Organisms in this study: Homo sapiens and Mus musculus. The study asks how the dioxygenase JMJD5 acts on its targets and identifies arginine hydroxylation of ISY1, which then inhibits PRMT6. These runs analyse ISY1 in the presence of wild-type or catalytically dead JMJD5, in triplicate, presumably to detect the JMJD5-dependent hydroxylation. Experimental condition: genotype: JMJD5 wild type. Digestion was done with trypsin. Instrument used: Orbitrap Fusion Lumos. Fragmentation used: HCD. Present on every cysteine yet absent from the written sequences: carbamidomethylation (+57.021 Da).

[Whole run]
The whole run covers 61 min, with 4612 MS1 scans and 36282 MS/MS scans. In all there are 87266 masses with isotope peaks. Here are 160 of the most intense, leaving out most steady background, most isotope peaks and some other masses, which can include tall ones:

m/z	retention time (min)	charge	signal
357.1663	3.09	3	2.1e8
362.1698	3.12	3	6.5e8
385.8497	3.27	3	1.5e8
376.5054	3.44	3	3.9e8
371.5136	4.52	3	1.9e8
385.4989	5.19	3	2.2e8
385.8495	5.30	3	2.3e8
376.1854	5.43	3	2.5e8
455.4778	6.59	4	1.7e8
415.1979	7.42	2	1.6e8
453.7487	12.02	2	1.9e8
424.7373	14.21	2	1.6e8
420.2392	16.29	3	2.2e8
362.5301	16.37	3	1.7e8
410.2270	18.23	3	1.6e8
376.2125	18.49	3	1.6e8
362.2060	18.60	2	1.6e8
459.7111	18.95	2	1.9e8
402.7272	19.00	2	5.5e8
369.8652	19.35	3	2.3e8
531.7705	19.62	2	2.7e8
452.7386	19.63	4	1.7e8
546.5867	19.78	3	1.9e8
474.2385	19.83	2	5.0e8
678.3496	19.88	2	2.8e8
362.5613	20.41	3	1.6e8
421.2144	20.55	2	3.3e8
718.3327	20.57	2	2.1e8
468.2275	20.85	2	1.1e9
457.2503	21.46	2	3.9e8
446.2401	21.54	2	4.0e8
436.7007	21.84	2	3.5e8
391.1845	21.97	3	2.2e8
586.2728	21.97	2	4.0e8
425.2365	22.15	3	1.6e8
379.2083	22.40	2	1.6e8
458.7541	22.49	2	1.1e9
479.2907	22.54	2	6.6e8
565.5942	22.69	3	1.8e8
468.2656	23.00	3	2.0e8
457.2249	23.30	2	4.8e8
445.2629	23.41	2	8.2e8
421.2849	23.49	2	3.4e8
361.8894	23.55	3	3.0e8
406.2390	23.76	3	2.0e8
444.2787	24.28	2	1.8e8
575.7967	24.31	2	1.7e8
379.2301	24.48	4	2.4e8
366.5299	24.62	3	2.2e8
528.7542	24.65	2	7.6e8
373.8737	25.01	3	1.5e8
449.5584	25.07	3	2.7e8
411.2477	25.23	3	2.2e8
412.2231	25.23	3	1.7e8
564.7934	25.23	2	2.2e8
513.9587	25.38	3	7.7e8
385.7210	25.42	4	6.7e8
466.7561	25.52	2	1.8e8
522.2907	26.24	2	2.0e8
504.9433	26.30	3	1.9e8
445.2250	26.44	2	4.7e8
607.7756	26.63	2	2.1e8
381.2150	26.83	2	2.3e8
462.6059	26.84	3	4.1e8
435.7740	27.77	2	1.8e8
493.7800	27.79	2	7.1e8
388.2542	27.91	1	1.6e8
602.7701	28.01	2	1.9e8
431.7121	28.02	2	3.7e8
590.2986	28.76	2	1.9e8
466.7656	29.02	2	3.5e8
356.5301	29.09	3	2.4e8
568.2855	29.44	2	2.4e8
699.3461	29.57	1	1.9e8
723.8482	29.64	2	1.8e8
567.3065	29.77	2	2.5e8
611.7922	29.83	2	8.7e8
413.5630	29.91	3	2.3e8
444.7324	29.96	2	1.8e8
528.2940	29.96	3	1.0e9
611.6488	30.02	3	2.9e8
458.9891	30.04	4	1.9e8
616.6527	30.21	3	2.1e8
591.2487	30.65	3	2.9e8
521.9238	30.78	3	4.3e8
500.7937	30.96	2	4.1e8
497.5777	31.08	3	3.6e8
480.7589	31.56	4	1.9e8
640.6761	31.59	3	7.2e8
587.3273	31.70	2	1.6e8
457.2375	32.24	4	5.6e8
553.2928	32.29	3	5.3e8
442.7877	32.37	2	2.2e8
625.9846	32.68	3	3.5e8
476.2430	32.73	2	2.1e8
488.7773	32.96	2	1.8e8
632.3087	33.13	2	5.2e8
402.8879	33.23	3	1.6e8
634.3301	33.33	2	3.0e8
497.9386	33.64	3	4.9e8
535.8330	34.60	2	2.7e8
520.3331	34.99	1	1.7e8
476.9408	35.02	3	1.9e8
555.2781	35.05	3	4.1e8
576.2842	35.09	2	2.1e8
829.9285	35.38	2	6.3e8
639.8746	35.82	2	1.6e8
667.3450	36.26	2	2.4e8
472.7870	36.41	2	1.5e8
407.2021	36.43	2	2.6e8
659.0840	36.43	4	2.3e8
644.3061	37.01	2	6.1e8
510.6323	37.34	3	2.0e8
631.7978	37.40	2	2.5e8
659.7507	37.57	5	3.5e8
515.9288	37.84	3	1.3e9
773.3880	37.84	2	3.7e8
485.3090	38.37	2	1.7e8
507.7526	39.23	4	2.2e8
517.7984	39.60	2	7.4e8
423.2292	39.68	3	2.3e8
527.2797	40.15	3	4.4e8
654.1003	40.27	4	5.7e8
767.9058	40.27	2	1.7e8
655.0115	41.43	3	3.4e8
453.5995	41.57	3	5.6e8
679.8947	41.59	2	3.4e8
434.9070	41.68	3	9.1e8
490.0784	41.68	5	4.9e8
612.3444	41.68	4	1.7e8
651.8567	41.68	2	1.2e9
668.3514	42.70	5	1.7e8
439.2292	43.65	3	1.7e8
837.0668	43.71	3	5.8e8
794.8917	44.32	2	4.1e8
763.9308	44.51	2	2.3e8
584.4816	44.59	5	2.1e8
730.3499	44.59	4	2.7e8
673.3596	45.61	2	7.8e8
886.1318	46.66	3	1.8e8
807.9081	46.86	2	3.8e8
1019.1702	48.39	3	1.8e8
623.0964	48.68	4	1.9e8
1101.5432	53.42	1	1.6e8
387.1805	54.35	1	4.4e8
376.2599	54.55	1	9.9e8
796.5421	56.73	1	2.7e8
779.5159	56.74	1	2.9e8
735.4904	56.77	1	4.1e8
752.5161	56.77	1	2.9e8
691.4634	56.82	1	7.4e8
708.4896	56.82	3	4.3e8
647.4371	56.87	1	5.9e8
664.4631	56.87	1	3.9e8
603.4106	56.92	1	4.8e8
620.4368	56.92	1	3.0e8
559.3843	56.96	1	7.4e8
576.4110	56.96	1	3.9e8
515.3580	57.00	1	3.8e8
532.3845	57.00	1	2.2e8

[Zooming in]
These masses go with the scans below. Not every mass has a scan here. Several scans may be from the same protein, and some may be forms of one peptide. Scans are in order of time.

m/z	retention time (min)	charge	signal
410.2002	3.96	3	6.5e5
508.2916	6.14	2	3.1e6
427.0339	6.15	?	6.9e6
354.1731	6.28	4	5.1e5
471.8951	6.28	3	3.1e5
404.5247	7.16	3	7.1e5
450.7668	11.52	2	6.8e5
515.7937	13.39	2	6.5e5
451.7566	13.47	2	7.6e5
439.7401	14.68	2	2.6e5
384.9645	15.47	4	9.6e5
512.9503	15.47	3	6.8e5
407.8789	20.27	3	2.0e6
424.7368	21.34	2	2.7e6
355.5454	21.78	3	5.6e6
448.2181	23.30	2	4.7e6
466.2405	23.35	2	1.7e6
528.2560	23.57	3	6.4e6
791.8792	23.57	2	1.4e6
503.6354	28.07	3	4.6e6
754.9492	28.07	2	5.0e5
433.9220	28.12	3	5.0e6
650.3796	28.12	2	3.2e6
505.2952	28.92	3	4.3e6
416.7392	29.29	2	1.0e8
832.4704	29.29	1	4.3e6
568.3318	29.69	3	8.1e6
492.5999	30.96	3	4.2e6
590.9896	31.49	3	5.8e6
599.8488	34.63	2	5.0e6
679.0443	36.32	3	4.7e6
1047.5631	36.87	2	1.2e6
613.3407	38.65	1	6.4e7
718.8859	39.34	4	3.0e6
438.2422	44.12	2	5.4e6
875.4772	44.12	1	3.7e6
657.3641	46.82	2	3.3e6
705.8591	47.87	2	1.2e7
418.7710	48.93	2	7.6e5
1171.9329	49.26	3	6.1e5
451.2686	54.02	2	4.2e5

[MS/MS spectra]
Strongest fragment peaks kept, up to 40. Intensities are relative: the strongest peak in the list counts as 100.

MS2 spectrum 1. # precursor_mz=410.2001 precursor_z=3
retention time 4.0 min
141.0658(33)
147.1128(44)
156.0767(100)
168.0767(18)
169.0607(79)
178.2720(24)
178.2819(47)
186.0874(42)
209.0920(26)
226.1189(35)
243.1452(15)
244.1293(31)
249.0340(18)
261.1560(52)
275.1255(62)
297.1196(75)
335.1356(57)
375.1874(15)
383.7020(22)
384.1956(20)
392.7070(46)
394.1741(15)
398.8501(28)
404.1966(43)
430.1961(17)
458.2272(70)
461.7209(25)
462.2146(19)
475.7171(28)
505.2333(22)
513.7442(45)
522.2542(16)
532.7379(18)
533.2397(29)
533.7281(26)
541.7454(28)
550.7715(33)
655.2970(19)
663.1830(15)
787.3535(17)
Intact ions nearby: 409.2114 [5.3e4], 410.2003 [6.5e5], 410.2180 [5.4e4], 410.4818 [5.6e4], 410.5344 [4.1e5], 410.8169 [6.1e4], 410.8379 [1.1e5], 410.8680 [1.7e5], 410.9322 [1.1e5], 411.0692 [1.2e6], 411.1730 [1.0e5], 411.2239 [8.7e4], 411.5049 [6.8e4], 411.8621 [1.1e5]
Matches:
1. QGQMERTHNK	secure, 99%
Assigned peaks: 147.1128 = y1; 261.1560 = y2; 392.7070 = y6^2; 458.2272 = y7^2; 522.2542 = y8^2; 550.7715 = y9^2; 186.0874 = b2; 541.7454 = b9^2; 243.1452 = y2-H2O; 244.1293 = y2-NH3; 383.7020 = y6-H2O^2; 384.1956 = y6-NH3^2; 513.7442 = y8-NH3^2; 168.0767 = b2-H2O; 169.0607 = b2-NH3; 297.1196 = b3-NH3; 475.7171 = b8-H2O^2; 532.7379 = b9-H2O^2; 404.1966 = parent-H2O^3

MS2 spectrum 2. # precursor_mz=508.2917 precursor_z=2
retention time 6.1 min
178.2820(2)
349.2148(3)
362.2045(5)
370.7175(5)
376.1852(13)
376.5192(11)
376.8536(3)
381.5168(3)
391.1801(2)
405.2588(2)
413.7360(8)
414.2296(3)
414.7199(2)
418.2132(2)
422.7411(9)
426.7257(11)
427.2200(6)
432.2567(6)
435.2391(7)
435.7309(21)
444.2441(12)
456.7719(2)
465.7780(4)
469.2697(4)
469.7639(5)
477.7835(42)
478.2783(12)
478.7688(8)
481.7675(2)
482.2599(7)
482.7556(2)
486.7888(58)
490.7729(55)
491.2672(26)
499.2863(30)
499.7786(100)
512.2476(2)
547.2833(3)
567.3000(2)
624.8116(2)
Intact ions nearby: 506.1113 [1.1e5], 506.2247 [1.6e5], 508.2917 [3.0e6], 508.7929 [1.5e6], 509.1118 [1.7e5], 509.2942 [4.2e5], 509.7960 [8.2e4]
Matches:
1. [+43.0058]-RLRDSLGR	outside chance, 30%
2. something unlisted	favoured, 70%
Assigned peaks: 432.2567 = y4; 547.2833 = y5; 567.3000 = b4-NH3; 499.2863 = parent-H2O^2; 499.7786 = parent-NH3^2

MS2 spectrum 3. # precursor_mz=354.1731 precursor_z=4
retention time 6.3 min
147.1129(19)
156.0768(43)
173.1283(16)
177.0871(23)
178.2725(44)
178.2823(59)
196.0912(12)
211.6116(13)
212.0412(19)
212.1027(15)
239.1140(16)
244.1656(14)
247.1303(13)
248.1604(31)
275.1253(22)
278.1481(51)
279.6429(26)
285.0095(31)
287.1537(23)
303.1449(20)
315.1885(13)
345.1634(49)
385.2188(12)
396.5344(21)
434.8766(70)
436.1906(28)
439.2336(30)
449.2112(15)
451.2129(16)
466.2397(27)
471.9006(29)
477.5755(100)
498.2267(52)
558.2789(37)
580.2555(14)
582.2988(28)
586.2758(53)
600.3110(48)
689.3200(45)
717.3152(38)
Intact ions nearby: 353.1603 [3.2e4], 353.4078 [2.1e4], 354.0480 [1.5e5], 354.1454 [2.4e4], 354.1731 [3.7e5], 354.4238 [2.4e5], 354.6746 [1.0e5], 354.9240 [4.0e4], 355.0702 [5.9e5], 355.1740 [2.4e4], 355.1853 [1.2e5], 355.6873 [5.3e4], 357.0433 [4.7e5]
Matches:
1. MYREHPGGTHTK	secure, 99%
Assigned peaks: 147.1129 = y1; 248.1604 = y2; 385.2188 = y3; 600.3110 = y6; 451.2129 = b3; 580.2555 = b4; 717.3152 = b5; 582.2988 = y6-H2O; 689.3200 = a5

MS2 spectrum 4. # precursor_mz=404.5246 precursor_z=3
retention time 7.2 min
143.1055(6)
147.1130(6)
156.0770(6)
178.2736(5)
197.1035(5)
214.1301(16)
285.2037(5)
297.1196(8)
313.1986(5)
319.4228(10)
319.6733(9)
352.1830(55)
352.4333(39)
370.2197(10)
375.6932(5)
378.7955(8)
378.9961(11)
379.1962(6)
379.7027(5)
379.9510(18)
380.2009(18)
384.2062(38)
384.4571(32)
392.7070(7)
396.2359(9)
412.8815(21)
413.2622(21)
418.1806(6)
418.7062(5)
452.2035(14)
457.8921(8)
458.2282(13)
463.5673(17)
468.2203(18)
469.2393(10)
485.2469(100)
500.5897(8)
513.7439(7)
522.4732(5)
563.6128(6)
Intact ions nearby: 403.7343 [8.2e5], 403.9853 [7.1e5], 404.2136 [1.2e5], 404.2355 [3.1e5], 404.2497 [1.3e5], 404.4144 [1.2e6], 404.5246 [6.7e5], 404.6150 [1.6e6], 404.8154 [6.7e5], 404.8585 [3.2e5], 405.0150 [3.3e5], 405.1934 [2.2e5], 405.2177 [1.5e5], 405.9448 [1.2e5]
Relative to scan 1, the neutral mass is about 17.03 Da lighter. The peaks in common include scan 1's y1, y6^2 and y7^2.
Matches:
1. [-17.0265]-QGQMERTHNK	probable, 90%
Assigned peaks: 147.1130 = y1; 392.7070 = y6^2; 458.2282 = y7^2; 297.1196 = b3; 380.2009 = y3-H2O; 319.6733 = y5-NH3^2; 513.7439 = y8-NH3^2

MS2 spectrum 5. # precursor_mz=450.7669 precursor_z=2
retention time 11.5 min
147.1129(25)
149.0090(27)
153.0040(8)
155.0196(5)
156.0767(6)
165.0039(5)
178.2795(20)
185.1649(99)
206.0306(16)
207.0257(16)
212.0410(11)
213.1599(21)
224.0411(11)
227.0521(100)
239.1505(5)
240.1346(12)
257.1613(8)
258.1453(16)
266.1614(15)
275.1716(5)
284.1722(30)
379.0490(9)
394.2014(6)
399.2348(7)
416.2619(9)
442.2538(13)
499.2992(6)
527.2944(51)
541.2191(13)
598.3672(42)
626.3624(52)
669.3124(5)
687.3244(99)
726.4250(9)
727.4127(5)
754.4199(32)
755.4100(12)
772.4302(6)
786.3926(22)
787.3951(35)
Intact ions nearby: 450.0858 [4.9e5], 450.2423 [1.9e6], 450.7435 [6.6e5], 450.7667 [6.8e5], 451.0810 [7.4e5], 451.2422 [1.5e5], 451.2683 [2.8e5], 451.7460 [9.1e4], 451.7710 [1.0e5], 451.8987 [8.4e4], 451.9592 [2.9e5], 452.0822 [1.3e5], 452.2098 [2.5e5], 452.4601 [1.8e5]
Matches:
1. RELQVQK	probable, 90%
Assigned peaks: 147.1129 = y1; 275.1716 = y2; 399.2348 = b3; 527.2944 = b4; 626.3624 = b5; 754.4199 = b6; 257.1613 = y2-H2O; 258.1453 = y2-NH3; 499.2992 = a4; 598.3672 = a5; 726.4250 = a6; 442.2538 = parent-NH3^2

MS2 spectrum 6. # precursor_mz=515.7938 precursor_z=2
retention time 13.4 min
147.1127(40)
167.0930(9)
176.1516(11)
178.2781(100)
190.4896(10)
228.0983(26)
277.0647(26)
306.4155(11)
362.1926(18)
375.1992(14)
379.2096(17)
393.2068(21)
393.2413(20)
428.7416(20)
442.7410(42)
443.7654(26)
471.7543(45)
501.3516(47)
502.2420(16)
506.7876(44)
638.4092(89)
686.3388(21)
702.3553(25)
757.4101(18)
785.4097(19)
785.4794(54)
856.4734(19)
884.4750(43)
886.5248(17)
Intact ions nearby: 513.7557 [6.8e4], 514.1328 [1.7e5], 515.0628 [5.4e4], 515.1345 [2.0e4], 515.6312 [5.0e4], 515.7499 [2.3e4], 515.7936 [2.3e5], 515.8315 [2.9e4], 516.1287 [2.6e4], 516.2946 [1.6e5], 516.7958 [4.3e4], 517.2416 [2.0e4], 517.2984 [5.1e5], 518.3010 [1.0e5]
Matches:
1. GSTFHRVVK	secure, 99%
Assigned peaks: 147.1127 = y1; 501.3516 = y4; 638.4092 = y5; 785.4794 = y6; 393.2413 = y6^2; 886.5248 = y7; 443.7654 = y7^2; 686.3388 = b6; 785.4097 = b7; 393.2068 = b7^2; 884.4750 = b8; 442.7410 = b8^2; 228.0983 = b3-H2O; 757.4101 = a7; 506.7876 = parent-H2O^2

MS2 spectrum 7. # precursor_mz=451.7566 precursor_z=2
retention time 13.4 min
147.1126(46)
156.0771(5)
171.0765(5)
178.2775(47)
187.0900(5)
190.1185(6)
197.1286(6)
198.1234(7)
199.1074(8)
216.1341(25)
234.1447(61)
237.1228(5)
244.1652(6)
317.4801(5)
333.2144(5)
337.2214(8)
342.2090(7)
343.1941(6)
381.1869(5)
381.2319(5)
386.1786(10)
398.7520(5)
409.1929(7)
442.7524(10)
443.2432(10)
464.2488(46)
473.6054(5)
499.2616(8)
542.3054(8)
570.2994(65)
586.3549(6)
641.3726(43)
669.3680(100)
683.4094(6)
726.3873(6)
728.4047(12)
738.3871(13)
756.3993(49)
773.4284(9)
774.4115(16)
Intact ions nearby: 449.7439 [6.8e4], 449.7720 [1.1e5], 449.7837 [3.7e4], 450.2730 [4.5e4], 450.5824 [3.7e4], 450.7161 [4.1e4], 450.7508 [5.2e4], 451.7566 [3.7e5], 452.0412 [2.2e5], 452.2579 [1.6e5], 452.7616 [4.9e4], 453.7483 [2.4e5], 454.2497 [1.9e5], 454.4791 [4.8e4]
Matches:
1. NDRLAVSK	secure, 99%
Assigned peaks: 147.1126 = y1; 234.1447 = y2; 333.2144 = y3; 337.2214 = y6^2; 386.1786 = b3; 499.2616 = b4; 570.2994 = b5; 669.3680 = b6; 756.3993 = b7; 216.1341 = y2-H2O; 738.3871 = b7-H2O; 542.3054 = a5; 641.3726 = a6; 728.4047 = a7; 442.7524 = parent-H2O^2; 443.2432 = parent-NH3^2

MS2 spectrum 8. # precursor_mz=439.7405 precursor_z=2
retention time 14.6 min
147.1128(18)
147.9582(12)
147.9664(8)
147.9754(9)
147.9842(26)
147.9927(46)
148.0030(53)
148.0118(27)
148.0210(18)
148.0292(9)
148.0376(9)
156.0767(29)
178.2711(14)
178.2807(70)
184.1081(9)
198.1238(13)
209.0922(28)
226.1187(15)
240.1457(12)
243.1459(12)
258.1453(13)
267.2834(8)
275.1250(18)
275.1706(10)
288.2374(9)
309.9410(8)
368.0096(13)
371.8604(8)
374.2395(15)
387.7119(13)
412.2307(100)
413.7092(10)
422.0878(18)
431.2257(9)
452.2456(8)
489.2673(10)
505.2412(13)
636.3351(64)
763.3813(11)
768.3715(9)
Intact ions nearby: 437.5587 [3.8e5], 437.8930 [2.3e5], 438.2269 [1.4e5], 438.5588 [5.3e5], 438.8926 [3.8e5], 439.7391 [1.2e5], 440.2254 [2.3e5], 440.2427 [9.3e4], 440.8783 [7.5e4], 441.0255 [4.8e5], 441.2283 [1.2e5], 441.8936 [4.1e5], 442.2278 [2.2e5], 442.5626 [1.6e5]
Matches:
1. NKFDVQK	secure, 99%
Assigned peaks: 147.1128 = y1; 275.1706 = y2; 374.2395 = y3; 489.2673 = y4; 636.3351 = y5; 243.1459 = b2; 505.2412 = b4; 258.1453 = y2-NH3; 226.1187 = b2-NH3; 431.2257 = parent-NH3^2

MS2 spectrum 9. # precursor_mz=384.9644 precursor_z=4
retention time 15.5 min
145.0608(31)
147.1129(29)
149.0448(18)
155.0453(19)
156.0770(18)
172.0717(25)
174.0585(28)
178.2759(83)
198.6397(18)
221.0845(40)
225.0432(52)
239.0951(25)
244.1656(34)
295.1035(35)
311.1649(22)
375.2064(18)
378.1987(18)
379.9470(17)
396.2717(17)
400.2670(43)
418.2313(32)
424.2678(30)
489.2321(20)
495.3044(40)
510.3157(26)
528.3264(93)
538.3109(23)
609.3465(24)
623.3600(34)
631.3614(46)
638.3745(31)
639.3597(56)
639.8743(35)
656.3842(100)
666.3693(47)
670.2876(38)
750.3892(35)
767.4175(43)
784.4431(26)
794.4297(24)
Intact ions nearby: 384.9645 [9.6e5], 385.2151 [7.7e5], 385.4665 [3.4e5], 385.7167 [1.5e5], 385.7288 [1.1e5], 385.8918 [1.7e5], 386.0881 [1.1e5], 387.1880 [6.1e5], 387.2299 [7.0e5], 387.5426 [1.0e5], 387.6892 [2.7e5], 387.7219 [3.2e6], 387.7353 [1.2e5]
Matches:
1. SGNPRGLAQQQRPK	secure, 99%
Assigned peaks: 147.1129 = y1; 244.1656 = y2; 400.2670 = y3; 528.3264 = y4; 656.3842 = y5; 784.4431 = y6; 639.8743 = y11^2; 145.0608 = b2; 510.3157 = y4-H2O; 639.3597 = y5-NH3; 767.4175 = y6-NH3; 631.3614 = y11-NH3^2; 424.2678 = int. PRGL; 495.3044 = int. PRGLA; 623.3600 = int. PRGLAQ

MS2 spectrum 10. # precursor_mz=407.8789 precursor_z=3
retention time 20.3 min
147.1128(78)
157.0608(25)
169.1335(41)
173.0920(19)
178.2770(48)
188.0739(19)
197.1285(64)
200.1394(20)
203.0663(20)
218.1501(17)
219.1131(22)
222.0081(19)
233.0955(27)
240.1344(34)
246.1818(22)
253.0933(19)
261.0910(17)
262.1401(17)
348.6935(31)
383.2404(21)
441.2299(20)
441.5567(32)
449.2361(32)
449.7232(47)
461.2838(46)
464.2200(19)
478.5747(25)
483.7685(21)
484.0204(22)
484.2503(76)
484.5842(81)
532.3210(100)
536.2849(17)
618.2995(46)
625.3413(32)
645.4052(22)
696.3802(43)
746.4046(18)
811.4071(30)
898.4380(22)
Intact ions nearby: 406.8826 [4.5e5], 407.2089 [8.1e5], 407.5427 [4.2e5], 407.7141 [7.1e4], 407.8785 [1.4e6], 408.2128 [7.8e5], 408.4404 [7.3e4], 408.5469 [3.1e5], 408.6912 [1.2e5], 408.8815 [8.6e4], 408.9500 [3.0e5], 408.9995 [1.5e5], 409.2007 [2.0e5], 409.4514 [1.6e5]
Matches:
1. MEEANLASRAK picked at isotope +2	secure, 99%
Assigned peaks: 147.1128 = y1; 218.1501 = y2; 461.2838 = y4; 532.3210 = y5; 645.4052 = y6; 261.0910 = b2; 200.1394 = y2-H2O; 233.0955 = a2

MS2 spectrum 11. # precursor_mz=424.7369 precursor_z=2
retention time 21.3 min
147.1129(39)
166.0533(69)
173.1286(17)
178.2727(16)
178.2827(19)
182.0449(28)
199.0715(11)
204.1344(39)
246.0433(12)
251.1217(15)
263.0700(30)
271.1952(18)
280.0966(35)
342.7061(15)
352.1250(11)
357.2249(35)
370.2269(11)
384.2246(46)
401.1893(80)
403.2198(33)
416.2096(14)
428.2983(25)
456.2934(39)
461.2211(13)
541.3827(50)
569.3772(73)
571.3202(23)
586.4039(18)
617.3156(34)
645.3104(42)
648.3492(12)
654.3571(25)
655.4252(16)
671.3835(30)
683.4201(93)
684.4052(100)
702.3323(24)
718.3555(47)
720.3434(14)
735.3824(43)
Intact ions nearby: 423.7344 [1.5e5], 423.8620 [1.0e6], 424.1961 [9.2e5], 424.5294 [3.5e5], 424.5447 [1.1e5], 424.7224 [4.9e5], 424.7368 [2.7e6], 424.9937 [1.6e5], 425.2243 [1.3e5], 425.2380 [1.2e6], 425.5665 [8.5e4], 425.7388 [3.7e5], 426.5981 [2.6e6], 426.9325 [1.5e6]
Matches:
1. LSRVINM[+15.9949]	secure, 99%
Assigned peaks: 166.0533 = y1; 280.0966 = y2; 648.3492 = y5; 735.3824 = y6; 357.2249 = b3; 456.2934 = b4; 569.3772 = b5; 683.4201 = b6; 263.0700 = y2-NH3; 671.3835 = y6-CH4SO; 718.3555 = y6-NH3; 173.1286 = a2; 428.2983 = a4; 541.3827 = a5; 655.4252 = a6

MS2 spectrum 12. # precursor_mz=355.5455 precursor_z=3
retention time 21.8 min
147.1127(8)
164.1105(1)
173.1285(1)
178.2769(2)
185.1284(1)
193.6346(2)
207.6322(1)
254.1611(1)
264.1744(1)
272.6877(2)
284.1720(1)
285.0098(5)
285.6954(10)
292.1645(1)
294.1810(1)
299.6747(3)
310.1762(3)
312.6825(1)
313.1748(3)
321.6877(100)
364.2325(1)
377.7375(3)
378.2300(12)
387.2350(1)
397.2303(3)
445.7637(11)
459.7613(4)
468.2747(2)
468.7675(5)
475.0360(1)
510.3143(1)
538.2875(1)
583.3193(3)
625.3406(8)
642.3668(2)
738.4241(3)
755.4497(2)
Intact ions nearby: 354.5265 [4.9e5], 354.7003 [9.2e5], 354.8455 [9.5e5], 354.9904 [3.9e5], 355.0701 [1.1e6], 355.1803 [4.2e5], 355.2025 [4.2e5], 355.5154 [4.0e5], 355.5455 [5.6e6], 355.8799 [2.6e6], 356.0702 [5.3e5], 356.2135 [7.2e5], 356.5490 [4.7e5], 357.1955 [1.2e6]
Matches:
1. RRTLDLYK	secure, 99%
Assigned peaks: 147.1127 = y1; 310.1762 = y2; 538.2875 = y4; 207.6322 = b3^2; 264.1744 = b4^2; 642.3668 = b5; 321.6877 = b5^2; 755.4497 = b6; 378.2300 = b6^2; 459.7613 = b7^2; 292.1645 = y2-H2O; 397.2303 = b3-NH3; 510.3143 = b4-NH3; 625.3406 = b5-NH3; 312.6825 = b5-H2O^2; 313.1748 = b5-NH3^2; 738.4241 = b6-NH3

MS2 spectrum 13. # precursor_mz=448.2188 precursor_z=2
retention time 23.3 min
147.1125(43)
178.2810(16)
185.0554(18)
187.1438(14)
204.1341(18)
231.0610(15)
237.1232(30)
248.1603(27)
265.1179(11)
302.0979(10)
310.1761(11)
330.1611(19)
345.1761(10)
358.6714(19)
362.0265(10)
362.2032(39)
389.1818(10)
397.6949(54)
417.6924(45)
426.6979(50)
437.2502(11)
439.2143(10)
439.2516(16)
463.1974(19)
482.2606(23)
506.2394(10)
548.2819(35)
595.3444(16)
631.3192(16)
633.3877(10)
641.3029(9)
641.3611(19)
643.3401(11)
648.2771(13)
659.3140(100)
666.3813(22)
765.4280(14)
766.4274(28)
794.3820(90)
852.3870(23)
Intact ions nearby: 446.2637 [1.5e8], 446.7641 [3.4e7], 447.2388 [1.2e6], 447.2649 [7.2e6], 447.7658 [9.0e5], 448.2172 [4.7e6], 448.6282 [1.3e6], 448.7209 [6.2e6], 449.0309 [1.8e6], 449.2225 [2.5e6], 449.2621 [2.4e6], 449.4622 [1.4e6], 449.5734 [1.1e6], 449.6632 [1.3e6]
Matches:
1. GKSCTNTK	uncertain, 40%
2. something unlisted	uncertain, 60%
Assigned peaks: 147.1125 = y1; 248.1603 = y2; 362.2032 = y3; 648.2771 = b6; 345.1761 = y3-NH3; 439.2143 = parent-H2O^2

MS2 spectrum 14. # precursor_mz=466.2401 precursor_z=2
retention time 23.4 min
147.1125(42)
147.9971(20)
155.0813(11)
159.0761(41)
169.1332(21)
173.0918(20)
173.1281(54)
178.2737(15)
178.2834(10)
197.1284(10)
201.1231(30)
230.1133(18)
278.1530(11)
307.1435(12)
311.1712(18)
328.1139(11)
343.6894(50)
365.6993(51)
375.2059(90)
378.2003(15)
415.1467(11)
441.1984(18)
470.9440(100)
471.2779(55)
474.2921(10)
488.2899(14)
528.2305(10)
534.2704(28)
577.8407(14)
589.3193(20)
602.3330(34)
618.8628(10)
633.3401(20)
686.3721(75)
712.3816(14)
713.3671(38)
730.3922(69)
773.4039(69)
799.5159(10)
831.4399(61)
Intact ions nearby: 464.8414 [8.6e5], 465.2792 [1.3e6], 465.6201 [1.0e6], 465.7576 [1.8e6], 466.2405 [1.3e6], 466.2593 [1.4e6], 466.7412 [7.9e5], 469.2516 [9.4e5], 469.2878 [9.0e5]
Matches:
1. SASPDDIVK	secure, 99%
Assigned peaks: 147.1125 = y1; 474.2921 = y4; 589.3193 = y5; 686.3721 = y6; 343.6894 = y6^2; 773.4039 = y7; 159.0761 = b2; 378.2003 = y7-H2O^2; 328.1139 = int. PDD; 415.1467 = int. SPDD; 441.1984 = int. PDDI

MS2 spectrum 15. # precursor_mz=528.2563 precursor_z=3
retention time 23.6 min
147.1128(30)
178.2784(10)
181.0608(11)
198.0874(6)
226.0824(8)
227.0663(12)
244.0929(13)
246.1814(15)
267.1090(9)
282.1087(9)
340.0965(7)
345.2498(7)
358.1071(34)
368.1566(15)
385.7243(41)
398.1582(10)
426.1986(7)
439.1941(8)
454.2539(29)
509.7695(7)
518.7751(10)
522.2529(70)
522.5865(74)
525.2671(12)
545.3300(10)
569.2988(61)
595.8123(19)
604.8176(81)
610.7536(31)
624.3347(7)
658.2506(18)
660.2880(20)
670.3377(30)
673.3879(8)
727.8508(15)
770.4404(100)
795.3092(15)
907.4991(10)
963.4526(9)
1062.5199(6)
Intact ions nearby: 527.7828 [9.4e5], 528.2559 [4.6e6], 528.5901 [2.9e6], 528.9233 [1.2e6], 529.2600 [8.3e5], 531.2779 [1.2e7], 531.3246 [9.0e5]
Matches:
1. QDMATEHPQAEVVK	secure, 99%
Assigned peaks: 147.1128 = y1; 246.1814 = y2; 345.2498 = y3; 545.3300 = y5; 673.3879 = y6; 770.4404 = y7; 385.7243 = y7^2; 907.4991 = y8; 454.2539 = y8^2; 518.7751 = y9^2; 569.2988 = y10^2; 604.8176 = y11^2; 670.3377 = y12^2; 727.8508 = y13^2; 244.0929 = b2; 509.7695 = y9-H2O^2; 595.8123 = y11-H2O^2; 226.0824 = b2-H2O; 227.0663 = b2-NH3; 358.1071 = b3-NH3; 658.2506 = b6-H2O; 795.3092 = b7-H2O; 398.1582 = b7-H2O^2; 610.7536 = b11-H2O^2; 660.2880 = b12-H2O^2; 522.2529 = parent-H2O^3; 267.1090 = int. EH; 368.1566 = int. TEH; 426.1986 = int. PQAE; 439.1941 = int. ATEH; 525.2671 = int. PQAEV; 624.3347 = int. PQAEVV; 522.5865 = parent-H2O^3 iso1

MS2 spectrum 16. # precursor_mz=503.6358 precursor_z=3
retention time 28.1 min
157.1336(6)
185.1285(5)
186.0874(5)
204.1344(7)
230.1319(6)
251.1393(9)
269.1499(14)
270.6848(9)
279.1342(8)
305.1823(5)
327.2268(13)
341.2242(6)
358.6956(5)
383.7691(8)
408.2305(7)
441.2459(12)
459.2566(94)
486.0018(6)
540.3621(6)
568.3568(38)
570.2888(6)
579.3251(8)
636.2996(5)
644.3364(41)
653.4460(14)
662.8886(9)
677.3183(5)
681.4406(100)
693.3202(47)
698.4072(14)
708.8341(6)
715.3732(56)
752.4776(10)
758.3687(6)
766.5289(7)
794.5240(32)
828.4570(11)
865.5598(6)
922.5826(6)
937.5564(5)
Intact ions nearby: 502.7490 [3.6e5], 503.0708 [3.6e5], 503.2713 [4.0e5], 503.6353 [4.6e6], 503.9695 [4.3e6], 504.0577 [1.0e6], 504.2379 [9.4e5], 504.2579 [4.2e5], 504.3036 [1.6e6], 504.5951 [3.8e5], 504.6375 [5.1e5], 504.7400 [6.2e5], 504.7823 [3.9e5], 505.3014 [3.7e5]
Matches:
1. IAGRAVLIAGQPGTGK	secure, 99%
Assigned peaks: 204.1344 = y2; 305.1823 = y3; 459.2566 = y5; 230.1319 = y5^2; 644.3364 = y7; 715.3732 = y8; 828.4570 = y9; 662.8886 = y14^2; 698.4072 = y15^2; 185.1285 = b2; 568.3568 = b6; 681.4406 = b7; 341.2242 = b7^2; 794.5240 = b8; 865.5598 = b9; 922.5826 = b10; 441.2459 = y5-H2O; 570.2888 = y6-NH3; 157.1336 = a2; 540.3621 = a6; 653.4460 = a7; 766.5289 = a8; 186.0874 = int. GQ

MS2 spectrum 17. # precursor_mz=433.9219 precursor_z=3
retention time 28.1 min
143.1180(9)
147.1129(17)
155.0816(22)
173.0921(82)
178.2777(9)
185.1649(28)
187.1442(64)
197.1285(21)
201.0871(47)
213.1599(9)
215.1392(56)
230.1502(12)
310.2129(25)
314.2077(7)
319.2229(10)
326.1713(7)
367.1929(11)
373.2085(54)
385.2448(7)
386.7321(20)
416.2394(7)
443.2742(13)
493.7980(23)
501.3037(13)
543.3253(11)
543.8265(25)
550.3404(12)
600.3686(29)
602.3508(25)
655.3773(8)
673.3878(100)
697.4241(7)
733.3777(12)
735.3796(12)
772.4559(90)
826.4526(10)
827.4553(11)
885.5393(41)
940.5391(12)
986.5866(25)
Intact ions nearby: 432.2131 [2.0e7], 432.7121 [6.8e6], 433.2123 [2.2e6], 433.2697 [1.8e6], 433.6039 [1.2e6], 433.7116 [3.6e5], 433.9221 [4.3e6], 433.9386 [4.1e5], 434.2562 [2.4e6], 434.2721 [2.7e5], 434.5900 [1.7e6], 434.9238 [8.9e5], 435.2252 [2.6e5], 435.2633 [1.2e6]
Matches:
1. AEITLVATKPEK	secure, 99%
Assigned peaks: 147.1129 = y1; 373.2085 = y3; 501.3037 = y4; 602.3508 = y5; 673.3878 = y6; 772.4559 = y7; 386.7321 = y7^2; 885.5393 = y8; 443.2742 = y8^2; 986.5866 = y9; 493.7980 = y9^2; 550.3404 = y10^2; 201.0871 = b2; 655.3773 = y6-H2O; 173.0921 = a2; 185.1649 = int. LV-CO; 187.1442 = int. IT-CO; 197.1285 = int. IT-H2O; 213.1599 = int. LV; 215.1392 = int. IT; 230.1502 = int. TK; 314.2077 = int. TLV; 385.2448 = int. TLVA

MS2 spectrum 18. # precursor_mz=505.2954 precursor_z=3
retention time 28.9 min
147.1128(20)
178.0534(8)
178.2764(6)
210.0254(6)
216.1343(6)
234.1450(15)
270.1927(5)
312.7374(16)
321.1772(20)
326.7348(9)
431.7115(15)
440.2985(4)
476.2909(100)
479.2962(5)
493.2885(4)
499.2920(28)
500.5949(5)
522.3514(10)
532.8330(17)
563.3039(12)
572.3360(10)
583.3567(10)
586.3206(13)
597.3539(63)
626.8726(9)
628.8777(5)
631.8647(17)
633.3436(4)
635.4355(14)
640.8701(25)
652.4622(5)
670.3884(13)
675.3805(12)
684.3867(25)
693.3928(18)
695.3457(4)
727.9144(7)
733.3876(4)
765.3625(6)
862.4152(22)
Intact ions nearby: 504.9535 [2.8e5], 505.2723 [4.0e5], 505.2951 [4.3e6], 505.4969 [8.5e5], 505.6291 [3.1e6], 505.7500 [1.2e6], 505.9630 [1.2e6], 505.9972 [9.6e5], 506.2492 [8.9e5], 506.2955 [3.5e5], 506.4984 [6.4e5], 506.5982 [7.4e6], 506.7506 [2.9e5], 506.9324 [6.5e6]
Matches:
1. RRILIPSDIESSK	secure, 99%
Assigned peaks: 147.1128 = y1; 234.1450 = y2; 321.1772 = y3; 563.3039 = y5; 765.3625 = y7; 862.4152 = y8; 431.7115 = y8^2; 270.1927 = b4^2; 652.4622 = b5; 326.7348 = b5^2; 476.2909 = b8^2; 532.8330 = b9^2; 597.3539 = b10^2; 640.8701 = b11^2; 684.3867 = b12^2; 216.1343 = y2-H2O; 670.3884 = y12-H2O^2; 522.3514 = b4-NH3; 635.4355 = b5-NH3; 631.8647 = b11-H2O^2; 675.3805 = b12-H2O^2; 499.2920 = parent-H2O^3

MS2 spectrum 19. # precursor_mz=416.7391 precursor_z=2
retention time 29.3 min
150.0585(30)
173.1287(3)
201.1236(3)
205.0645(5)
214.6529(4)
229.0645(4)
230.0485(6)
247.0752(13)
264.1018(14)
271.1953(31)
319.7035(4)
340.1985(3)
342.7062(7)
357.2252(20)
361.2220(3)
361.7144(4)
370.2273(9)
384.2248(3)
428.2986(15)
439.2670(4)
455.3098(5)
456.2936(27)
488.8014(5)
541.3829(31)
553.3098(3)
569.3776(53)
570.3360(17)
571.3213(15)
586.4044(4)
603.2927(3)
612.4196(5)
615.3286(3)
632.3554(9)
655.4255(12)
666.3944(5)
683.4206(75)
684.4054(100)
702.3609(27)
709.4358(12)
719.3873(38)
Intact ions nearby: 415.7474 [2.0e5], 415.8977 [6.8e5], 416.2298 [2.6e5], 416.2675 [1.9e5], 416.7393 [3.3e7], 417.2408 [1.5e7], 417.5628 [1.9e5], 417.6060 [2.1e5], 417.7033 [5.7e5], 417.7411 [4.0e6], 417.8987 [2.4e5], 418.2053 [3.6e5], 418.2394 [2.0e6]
Relative to scan 11, this peptide measures about 16.00 Da lighter. Recurring here: that scan's b3, b4, b5 and b6. Shifted by that mass: scan 11's y1 to 150.0585, y2 to 264.1018, y5 to 632.3554, y6 to 719.3873.
Matches:
1. LSRVINM	secure, 99%
Assigned peaks: 150.0585 = y1; 264.1018 = y2; 632.3554 = y5; 719.3873 = y6; 201.1236 = b2; 357.2252 = b3; 456.2936 = b4; 569.3776 = b5; 683.4206 = b6; 247.0752 = y2-NH3; 615.3286 = y5-NH3; 702.3609 = y6-NH3; 340.1985 = b3-NH3; 439.2670 = b4-NH3; 666.3944 = b6-NH3; 173.1287 = a2; 428.2986 = a4; 541.3829 = a5; 655.4255 = a6

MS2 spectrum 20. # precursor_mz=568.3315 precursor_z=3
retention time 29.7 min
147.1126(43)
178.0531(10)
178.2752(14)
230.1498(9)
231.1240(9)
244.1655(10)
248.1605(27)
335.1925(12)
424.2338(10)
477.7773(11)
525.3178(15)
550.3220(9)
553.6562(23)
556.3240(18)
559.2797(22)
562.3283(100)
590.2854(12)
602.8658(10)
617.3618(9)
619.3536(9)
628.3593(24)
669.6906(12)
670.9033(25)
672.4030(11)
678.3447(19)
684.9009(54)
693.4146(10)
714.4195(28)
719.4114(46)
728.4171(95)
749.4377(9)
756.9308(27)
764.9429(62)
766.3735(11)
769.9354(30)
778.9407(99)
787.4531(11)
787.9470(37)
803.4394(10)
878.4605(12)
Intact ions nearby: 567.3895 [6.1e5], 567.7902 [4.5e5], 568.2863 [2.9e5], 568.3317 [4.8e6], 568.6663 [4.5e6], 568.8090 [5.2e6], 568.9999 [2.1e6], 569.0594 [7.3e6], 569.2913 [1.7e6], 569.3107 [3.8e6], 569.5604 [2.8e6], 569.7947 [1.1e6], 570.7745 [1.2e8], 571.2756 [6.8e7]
Matches:
1. ENVRTVVRTVTLSTK	probable, 90%
Assigned peaks: 147.1126 = y1; 248.1605 = y2; 335.1925 = y3; 749.4377 = y7; 602.8658 = y11^2; 525.3178 = y14^3; 477.7773 = b8^2; 628.3593 = b11^2; 684.9009 = b12^2; 728.4171 = b13^2; 778.9407 = b14^2; 230.1498 = y2-H2O; 672.4030 = y12-NH3^2; 619.3536 = b11-H2O^2; 719.4114 = b13-H2O^2; 769.9354 = b14-H2O^2; 562.3283 = parent-H2O^3

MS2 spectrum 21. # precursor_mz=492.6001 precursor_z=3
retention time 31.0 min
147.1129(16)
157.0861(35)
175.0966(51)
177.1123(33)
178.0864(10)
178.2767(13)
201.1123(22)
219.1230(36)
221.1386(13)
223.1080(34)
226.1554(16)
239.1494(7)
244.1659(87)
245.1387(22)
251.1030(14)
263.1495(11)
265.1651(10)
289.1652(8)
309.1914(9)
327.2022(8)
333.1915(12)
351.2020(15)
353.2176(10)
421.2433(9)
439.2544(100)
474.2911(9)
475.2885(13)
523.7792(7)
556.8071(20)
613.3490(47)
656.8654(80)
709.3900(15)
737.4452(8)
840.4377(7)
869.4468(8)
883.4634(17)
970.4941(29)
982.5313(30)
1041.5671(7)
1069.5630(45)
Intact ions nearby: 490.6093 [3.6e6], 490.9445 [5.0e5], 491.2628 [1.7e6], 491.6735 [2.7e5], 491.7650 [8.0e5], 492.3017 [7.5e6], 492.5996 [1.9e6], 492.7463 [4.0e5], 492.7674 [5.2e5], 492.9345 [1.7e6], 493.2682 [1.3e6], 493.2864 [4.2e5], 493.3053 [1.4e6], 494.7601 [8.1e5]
Matches:
1. YSLEQRLNEVPK	probable, 90%
Assigned peaks: 147.1129 = y1; 244.1659 = y2; 556.8071 = y9^2; 613.3490 = y10^2; 656.8654 = y11^2; 251.1030 = b2; 226.1554 = y2-H2O; 223.1080 = a2

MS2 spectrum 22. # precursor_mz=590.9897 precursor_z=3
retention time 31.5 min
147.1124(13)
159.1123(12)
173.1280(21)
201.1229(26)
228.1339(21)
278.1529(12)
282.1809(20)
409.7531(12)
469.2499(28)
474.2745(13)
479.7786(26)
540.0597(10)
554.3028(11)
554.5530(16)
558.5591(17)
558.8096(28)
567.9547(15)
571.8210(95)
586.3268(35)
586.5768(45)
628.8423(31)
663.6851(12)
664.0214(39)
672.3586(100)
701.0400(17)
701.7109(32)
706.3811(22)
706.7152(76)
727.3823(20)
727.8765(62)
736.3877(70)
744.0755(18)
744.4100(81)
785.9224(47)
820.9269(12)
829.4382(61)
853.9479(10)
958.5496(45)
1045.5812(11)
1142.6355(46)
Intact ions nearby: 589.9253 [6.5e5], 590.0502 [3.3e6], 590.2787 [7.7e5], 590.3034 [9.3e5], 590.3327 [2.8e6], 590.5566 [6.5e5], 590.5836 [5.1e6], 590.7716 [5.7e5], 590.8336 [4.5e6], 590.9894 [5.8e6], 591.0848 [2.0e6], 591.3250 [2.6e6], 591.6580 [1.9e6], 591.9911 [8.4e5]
Matches:
1. LSVQSNPSPQLRSVMK	secure, 99%
Assigned peaks: 147.1124 = y1; 278.1529 = y2; 958.5496 = y8; 479.7786 = y8^2; 1045.5812 = y9; 1142.6355 = y10; 571.8210 = y10^2; 628.8423 = y11^2; 672.3586 = y12^2; 736.3877 = y13^2; 785.9224 = y14^2; 829.4382 = y15^2; 201.1229 = b2; 727.3823 = y13-H2O^2; 727.8765 = y13-NH3^2; 820.9269 = y15-NH3^2; 282.1809 = b3-H2O; 173.1280 = a2; 228.1339 = int. VQ

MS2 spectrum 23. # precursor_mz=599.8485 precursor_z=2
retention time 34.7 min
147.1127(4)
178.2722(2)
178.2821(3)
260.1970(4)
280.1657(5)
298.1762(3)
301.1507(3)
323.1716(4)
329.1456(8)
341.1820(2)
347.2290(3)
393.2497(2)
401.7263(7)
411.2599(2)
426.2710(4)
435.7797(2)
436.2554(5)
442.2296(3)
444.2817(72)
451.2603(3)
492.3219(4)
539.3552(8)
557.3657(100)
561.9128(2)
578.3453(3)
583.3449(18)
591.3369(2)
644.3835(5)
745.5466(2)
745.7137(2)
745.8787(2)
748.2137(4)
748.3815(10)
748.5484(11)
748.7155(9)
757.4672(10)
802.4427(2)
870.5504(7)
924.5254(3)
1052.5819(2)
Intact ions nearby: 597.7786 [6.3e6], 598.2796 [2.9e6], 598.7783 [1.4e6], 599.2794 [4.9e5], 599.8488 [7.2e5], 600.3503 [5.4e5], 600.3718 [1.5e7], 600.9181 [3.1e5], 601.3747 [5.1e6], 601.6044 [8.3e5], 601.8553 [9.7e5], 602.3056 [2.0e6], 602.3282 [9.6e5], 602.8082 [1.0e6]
Matches:
1. [+43.0058]-GDLLLNRVQK	outside chance, 35%
2. something unlisted	favoured, 65%
Assigned peaks: 147.1127 = y1; 644.3835 = y5; 757.4672 = y6; 870.5504 = y7; 435.7797 = y7^2; 492.3219 = y8^2; 329.1456 = b3; 442.2296 = b4; 924.5254 = b8; 1052.5819 = b9; 301.1507 = a3; 591.3369 = parent-NH3^2

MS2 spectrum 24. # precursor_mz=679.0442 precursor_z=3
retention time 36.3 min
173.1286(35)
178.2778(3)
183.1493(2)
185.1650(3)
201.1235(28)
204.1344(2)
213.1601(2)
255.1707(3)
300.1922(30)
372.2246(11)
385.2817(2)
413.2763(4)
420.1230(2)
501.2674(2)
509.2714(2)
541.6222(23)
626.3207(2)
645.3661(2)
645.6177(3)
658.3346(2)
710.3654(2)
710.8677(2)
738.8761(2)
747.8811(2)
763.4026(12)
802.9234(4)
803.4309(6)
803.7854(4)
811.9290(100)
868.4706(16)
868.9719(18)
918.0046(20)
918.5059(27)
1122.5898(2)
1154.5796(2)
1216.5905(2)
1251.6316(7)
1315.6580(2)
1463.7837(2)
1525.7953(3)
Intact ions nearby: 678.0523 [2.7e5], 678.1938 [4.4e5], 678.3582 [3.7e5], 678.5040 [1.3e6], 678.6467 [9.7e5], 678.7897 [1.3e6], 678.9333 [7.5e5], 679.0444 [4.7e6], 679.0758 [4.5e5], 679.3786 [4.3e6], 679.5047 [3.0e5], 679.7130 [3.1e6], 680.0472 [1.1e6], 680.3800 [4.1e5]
Matches:
1. TVVLPPIVASRGQSEEPAGK	probable, 90%
Assigned peaks: 204.1344 = y2; 372.2246 = y4; 501.2674 = y5; 1216.5905 = y12; 1315.6580 = y13; 658.3346 = y13^2; 1525.7953 = y15; 763.4026 = y15^2; 811.9290 = y16^2; 868.4706 = y17^2; 918.0046 = y18^2; 645.3661 = y19^3; 201.1235 = b2; 300.1922 = b3; 413.2763 = b4; 802.9234 = y16-H2O^2; 173.1286 = a2; 385.2817 = a4; 185.1650 = int. VL-CO; 213.1601 = int. VL; 803.4309 = y16-H2O^2 iso1; 868.9719 = y17^2 iso1; 918.5059 = y18^2 iso1

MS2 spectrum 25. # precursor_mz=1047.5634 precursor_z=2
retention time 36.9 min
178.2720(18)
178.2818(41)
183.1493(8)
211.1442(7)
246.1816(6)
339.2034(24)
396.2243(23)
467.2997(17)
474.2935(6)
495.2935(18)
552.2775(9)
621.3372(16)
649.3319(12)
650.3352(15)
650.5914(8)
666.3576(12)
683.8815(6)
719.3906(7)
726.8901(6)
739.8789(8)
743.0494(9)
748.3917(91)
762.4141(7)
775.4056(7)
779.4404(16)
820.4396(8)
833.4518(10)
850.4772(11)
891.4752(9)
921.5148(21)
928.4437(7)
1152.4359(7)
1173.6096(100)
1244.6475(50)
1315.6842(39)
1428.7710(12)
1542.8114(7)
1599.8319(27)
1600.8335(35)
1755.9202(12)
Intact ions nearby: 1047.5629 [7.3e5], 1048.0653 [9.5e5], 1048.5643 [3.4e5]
Matches:
1. PLQGVGNLAAPNAATSSAVEVK	secure, 99%
Assigned peaks: 246.1816 = y2; 474.2935 = y4; 719.3906 = y7; 820.4396 = y8; 891.4752 = y9; 1173.6096 = y12; 1244.6475 = y13; 1315.6842 = y14; 1428.7710 = y15; 1542.8114 = y16; 1599.8319 = y17; 1755.9202 = y19; 211.1442 = b2; 339.2034 = b3; 396.2243 = b4; 495.2935 = b5; 666.3576 = b7; 779.4404 = b8; 850.4772 = b9; 921.5148 = b10; 649.3319 = b7-NH3; 762.4141 = b8-NH3; 833.4518 = b9-NH3; 183.1493 = a2; 467.2997 = a5; 1600.8335 = y17 iso1

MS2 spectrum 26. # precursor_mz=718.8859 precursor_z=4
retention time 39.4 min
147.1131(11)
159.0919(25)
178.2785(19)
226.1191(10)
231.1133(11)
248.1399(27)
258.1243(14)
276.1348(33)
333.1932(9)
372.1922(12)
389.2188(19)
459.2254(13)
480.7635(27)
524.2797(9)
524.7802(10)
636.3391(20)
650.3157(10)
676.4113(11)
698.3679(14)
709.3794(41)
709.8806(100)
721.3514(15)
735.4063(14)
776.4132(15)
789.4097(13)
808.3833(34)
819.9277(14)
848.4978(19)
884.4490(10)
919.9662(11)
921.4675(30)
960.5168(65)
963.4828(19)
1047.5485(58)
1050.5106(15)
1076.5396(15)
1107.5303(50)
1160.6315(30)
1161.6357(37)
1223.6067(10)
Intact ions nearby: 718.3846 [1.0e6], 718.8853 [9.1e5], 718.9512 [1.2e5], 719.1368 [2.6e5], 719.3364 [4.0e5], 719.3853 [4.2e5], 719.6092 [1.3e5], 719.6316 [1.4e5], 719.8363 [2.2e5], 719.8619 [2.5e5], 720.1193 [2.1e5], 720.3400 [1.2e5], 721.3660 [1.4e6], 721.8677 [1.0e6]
Matches:
1. HIVIISGAGVSAESGVPTFRGAGGYWRK	probable, 90%
Assigned peaks: 147.1131 = y1; 709.3794 = y5; 698.3679 = y12^2; 776.4132 = y14^2; 819.9277 = y15^2; 884.4490 = y16^2; 919.9662 = y17^2; 963.4828 = y18^2; 848.4978 = b9; 159.0919 = immonium W

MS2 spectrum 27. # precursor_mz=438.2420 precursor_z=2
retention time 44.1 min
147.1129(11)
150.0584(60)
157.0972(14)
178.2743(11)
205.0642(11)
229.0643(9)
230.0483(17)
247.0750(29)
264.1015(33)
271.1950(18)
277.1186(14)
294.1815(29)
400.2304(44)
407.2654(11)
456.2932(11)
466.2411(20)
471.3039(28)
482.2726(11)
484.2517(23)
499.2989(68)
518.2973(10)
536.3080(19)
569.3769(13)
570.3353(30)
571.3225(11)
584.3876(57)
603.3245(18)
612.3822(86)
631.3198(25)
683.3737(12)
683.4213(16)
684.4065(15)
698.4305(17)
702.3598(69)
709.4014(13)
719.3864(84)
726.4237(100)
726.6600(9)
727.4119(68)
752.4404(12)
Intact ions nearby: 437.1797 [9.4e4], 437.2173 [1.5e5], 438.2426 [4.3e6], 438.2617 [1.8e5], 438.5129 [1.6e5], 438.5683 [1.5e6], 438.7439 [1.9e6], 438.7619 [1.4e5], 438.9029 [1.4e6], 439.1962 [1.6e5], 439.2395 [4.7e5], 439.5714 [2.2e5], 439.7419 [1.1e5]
Compared with scan 19, this peptide measures about 43.01 Da heavier. The peaks in common include scan 19's y1, y2 and y6. Shifted by that mass: that scan's b3 to 400.2304, b4 to 499.2989, b5 to 612.3822, b6 to 726.4237.
Matches:
1. [+43.0058]-LSRVINM	probable, 90%
Assigned peaks: 150.0584 = y1; 264.1015 = y2; 719.3864 = y6; 157.0972 = b1; 400.2304 = b3; 499.2989 = b4; 612.3822 = b5; 726.4237 = b6; 247.0750 = y2-NH3; 702.3598 = y6-NH3; 482.2726 = b4-NH3; 709.4014 = b6-NH3; 471.3039 = a4; 584.3876 = a5; 698.4305 = a6; 456.2932 = int. SRVI

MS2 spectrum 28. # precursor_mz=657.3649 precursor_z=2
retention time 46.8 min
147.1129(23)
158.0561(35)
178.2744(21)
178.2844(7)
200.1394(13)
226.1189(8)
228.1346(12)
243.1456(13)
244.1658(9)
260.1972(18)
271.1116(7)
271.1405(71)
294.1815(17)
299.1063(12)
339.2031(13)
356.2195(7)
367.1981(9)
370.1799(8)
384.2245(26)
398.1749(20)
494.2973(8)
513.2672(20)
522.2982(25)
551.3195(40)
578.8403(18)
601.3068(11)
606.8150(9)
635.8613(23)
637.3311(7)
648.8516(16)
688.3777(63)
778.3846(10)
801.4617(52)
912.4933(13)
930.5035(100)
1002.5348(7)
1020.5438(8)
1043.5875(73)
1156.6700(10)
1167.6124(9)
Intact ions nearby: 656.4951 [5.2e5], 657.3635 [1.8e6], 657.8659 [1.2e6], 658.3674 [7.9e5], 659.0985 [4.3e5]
Matches:
1. [+43.0058]-NLLEIHGSLFK	probable, 85%
2. something unlisted	outside chance, 15%
Assigned peaks: 147.1129 = y1; 294.1815 = y2; 494.2973 = y4; 551.3195 = y5; 688.3777 = y6; 801.4617 = y7; 930.5035 = y8; 1043.5875 = y9; 522.2982 = y9^2; 1156.6700 = y10; 578.8403 = y10^2; 158.0561 = b1; 271.1405 = b2; 384.2245 = b3; 513.2672 = b4; 1020.5438 = b9; 1167.6124 = b10; 912.4933 = y8-H2O; 367.1981 = b3-NH3; 1002.5348 = b9-H2O; 243.1456 = a2; 648.8516 = parent-NH3^2; 356.2195 = int. LLE

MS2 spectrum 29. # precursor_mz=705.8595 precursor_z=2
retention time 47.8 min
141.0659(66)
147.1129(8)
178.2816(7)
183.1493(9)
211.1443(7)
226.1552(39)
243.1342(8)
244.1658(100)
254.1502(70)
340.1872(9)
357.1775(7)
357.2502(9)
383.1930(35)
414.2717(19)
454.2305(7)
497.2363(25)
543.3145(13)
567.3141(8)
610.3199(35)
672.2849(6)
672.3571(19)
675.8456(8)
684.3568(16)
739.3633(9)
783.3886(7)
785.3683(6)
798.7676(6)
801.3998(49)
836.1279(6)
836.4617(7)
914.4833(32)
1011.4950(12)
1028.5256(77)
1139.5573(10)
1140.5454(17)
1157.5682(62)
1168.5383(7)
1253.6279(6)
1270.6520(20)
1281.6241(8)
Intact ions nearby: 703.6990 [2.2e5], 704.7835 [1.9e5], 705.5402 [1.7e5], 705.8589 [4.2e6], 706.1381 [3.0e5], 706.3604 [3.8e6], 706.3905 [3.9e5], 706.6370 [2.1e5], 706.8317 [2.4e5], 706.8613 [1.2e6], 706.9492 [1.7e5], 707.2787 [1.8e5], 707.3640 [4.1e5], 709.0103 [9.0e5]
Matches:
1. [+43.0058]-PLENLEEEGLPK	favoured, 80%
2. something unlisted	outside chance, 20%
Assigned peaks: 147.1129 = y1; 244.1658 = y2; 357.2502 = y3; 414.2717 = y4; 543.3145 = y5; 672.3571 = y6; 801.3998 = y7; 914.4833 = y8; 1028.5256 = y9; 1157.5682 = y10; 1270.6520 = y11; 141.0659 = b1; 254.1502 = b2; 383.1930 = b3; 497.2363 = b4; 610.3199 = b5; 739.3633 = b6; 783.3886 = y7-H2O; 1011.4950 = y9-NH3; 1139.5573 = y10-H2O; 1140.5454 = y10-NH3; 1253.6279 = y11-NH3; 226.1552 = a2; 183.1493 = int. LP-CO; 211.1443 = int. LP; 243.1342 = int. LE; 357.1775 = int. LEN

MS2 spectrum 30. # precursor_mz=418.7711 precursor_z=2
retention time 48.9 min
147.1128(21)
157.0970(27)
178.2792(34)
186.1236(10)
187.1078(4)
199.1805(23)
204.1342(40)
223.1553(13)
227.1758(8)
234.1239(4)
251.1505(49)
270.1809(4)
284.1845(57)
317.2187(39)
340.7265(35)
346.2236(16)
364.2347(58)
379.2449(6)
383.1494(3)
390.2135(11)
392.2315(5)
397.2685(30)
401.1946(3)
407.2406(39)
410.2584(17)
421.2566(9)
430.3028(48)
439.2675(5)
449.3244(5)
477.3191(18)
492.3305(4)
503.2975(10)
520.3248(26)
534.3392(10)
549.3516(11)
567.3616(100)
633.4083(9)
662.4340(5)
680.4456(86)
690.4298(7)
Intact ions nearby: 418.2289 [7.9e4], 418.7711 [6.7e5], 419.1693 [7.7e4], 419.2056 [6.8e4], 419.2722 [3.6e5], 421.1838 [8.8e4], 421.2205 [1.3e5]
Matches:
1. [+43.0058]-ILHLLGK	probable, 85%
2. something unlisted	outside chance, 15%
Assigned peaks: 147.1128 = y1; 204.1342 = y2; 317.2187 = y3; 430.3028 = y4; 567.3616 = y5; 284.1845 = y5^2; 680.4456 = y6; 340.7265 = y6^2; 157.0970 = b1; 270.1809 = b2; 407.2406 = b3; 520.3248 = b4; 633.4083 = b5; 690.4298 = b6; 186.1236 = y2-H2O; 187.1078 = y2-NH3; 379.2449 = a3; 492.3305 = a4; 662.4340 = a6; 410.2584 = parent-NH3^2; 199.1805 = int. LL-CO; 223.1553 = int. LH-CO; 227.1758 = int. LL; 251.1505 = int. LH; 364.2347 = int. LHL; 421.2566 = int. HLLG; 477.3191 = int. LHLL

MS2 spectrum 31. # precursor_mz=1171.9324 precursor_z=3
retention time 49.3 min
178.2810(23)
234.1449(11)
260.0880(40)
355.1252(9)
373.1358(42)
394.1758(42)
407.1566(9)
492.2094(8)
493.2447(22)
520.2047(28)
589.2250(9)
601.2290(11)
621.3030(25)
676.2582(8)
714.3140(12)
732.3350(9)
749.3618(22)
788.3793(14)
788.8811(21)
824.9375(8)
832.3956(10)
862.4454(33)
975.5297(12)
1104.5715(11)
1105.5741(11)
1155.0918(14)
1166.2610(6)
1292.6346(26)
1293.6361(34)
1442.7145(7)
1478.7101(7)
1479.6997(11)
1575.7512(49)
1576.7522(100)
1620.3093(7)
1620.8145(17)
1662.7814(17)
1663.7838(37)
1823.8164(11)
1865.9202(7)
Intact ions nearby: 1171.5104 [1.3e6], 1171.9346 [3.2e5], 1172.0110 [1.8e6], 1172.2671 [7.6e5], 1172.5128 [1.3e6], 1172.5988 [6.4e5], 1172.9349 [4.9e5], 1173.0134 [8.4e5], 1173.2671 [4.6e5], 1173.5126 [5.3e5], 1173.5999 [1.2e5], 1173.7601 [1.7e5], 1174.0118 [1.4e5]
Matches:
1. [+42.0106]-ASNPERGEILLTELQGDSRSLPFSENVSAVQK	uncertain, 60%
2. something unlisted	uncertain, 40%
Assigned peaks: 824.9375 = y15^2; 1865.9202 = b17; 1155.0918 = b21^2; 1620.3093 = b30^2; 394.1758 = b4-H2O; 1166.2610 = parent-NH3^3; 1620.8145 = b30^2 iso1

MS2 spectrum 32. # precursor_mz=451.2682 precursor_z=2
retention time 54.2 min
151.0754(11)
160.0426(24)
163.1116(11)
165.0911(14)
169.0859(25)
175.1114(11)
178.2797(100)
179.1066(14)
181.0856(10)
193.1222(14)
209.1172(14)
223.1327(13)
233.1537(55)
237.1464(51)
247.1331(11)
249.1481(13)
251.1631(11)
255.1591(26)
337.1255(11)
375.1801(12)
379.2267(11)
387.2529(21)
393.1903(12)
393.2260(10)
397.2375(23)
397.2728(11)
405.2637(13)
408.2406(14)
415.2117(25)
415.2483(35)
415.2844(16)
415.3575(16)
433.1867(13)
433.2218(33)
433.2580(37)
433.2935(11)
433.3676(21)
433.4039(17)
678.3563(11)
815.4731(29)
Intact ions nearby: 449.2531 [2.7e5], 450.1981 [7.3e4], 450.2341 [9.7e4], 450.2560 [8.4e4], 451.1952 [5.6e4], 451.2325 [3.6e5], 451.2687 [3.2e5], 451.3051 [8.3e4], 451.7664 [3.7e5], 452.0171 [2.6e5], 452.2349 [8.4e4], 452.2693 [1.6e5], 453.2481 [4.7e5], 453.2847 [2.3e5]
Matches: no confident match

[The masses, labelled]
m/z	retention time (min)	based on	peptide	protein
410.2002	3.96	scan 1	QGQMERTHNK	NKTR
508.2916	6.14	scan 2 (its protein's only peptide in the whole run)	[+43.0058]-RLRDSLGR (only a guess)	ACAD9, if the peptide is right (rests on one peptide)
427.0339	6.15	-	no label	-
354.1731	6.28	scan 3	MYREHPGGTHTK	CIR1
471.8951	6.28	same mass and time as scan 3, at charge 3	MYREHPGGTHTK	CIR1
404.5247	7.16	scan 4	[-17.0265]-QGQMERTHNK	NKTR
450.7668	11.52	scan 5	RELQVQK	CUX1
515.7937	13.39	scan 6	GSTFHRVVK	NKTR
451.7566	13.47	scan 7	NDRLAVSK	COPG2 (or a close relative)
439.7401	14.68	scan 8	NKFDVQK	HBS1L (or a close relative)
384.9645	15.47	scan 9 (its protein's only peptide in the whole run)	SGNPRGLAQQQRPK	CCNA2 (rests on one peptide)
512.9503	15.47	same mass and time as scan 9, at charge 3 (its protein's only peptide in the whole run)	SGNPRGLAQQQRPK	CCNA2 (rests on one peptide)
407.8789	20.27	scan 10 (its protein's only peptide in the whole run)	MEEANLASRAK picked at isotope +2	SCAF1 (rests on one peptide)
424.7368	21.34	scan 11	LSRVINM[+15.9949]	PSMD6
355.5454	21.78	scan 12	RRTLDLYK	HBS1L
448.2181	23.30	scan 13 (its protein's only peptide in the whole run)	GKSCTNTK (only a guess)	MICAL2, if the peptide is right (rests on one peptide)
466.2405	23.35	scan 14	SASPDDIVK	HBS1L
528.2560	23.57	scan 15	QDMATEHPQAEVVK	NKTR
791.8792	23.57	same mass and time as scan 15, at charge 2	QDMATEHPQAEVVK	NKTR
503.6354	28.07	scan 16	IAGRAVLIAGQPGTGK	RUVBL2
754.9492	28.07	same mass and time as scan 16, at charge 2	IAGRAVLIAGQPGTGK	RUVBL2
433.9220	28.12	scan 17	AEITLVATKPEK	COPG2
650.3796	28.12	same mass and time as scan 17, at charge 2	AEITLVATKPEK	COPG2
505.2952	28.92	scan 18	RRILIPSDIESSK	NKTR
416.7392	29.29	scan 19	LSRVINM	PSMD6
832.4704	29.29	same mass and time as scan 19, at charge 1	LSRVINM	PSMD6
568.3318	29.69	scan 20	ENVRTVVRTVTLSTK	ZC3H11A (or a close relative)
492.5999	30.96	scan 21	YSLEQRLNEVPK	PKN2
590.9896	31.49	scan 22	LSVQSNPSPQLRSVMK	ZC3H11A (or a close relative)
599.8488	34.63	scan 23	[+43.0058]-GDLLLNRVQK (only a guess)	PSMD6, if the peptide is right
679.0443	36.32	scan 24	TVVLPPIVASRGQSEEPAGK	ZC3H11A
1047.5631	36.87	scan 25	PLQGVGNLAAPNAATSSAVEVK	NKTR
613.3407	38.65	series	probably an ethoxylated polymer, one of a series with steps of C2H4O	-
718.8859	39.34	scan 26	HIVIISGAGVSAESGVPTFRGAGGYWRK	SIRT5
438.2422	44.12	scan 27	[+43.0058]-LSRVINM	PSMD6
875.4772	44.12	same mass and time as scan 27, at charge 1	[+43.0058]-LSRVINM	PSMD6
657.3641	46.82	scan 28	[+43.0058]-NLLEIHGSLFK	SIRT5
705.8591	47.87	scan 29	[+43.0058]-PLENLEEEGLPK (uncertain)	PSMD6, if the peptide is right
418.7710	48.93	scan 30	[+43.0058]-ILHLLGK	COPG2 (or a close relative)
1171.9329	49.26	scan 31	[+42.0106]-ASNPERGEILLTELQGDSRSLPFSENVSAVQK (uncertain)	PKN2, if the peptide is right
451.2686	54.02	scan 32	no label	-

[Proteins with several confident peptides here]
- Scans 1, 4, 6, 15, 18 and 25: 5 peptides of NK-tumor recognition protein (NKTR, P30414). These scans cover residues 61-69, 457-469, 828-837, 1164-1177 and 1228-1249 of its 1462 residues.
- Scans 7, 17 and 30: 3 peptides of Coatomer subunit gamma-2 (COPG2, Q9UBF2). These scans cover residues 206-213, 455-461 and 591-602 of its 871 residues. 2 of the peptides could also come from a close relative.
- Scans 8, 12 and 14: 3 peptides of Isoform 2 of HBS1-like protein (HBS1L, Q9Y450-2). These scans cover residues 108-114, 578-585 and 614-622 of its 632 residues. 1 of the peptides could also come from a close relative.
- Scans 20, 22 and 24: 3 peptides of Zinc finger CCCH domain-containing protein 11A (ZC3H11A, O75152). These scans cover residues 125-140, 255-269 and 443-462 of its 810 residues. 2 of the peptides could also come from a close relative.
- Scans 26 and 28: 2 peptides of NAD-dependent protein deacylase sirtuin-5, mitochondrial (SIRT5, Q9NXA8). These scans cover residues 52-79 and 153-163 of its 310 residues.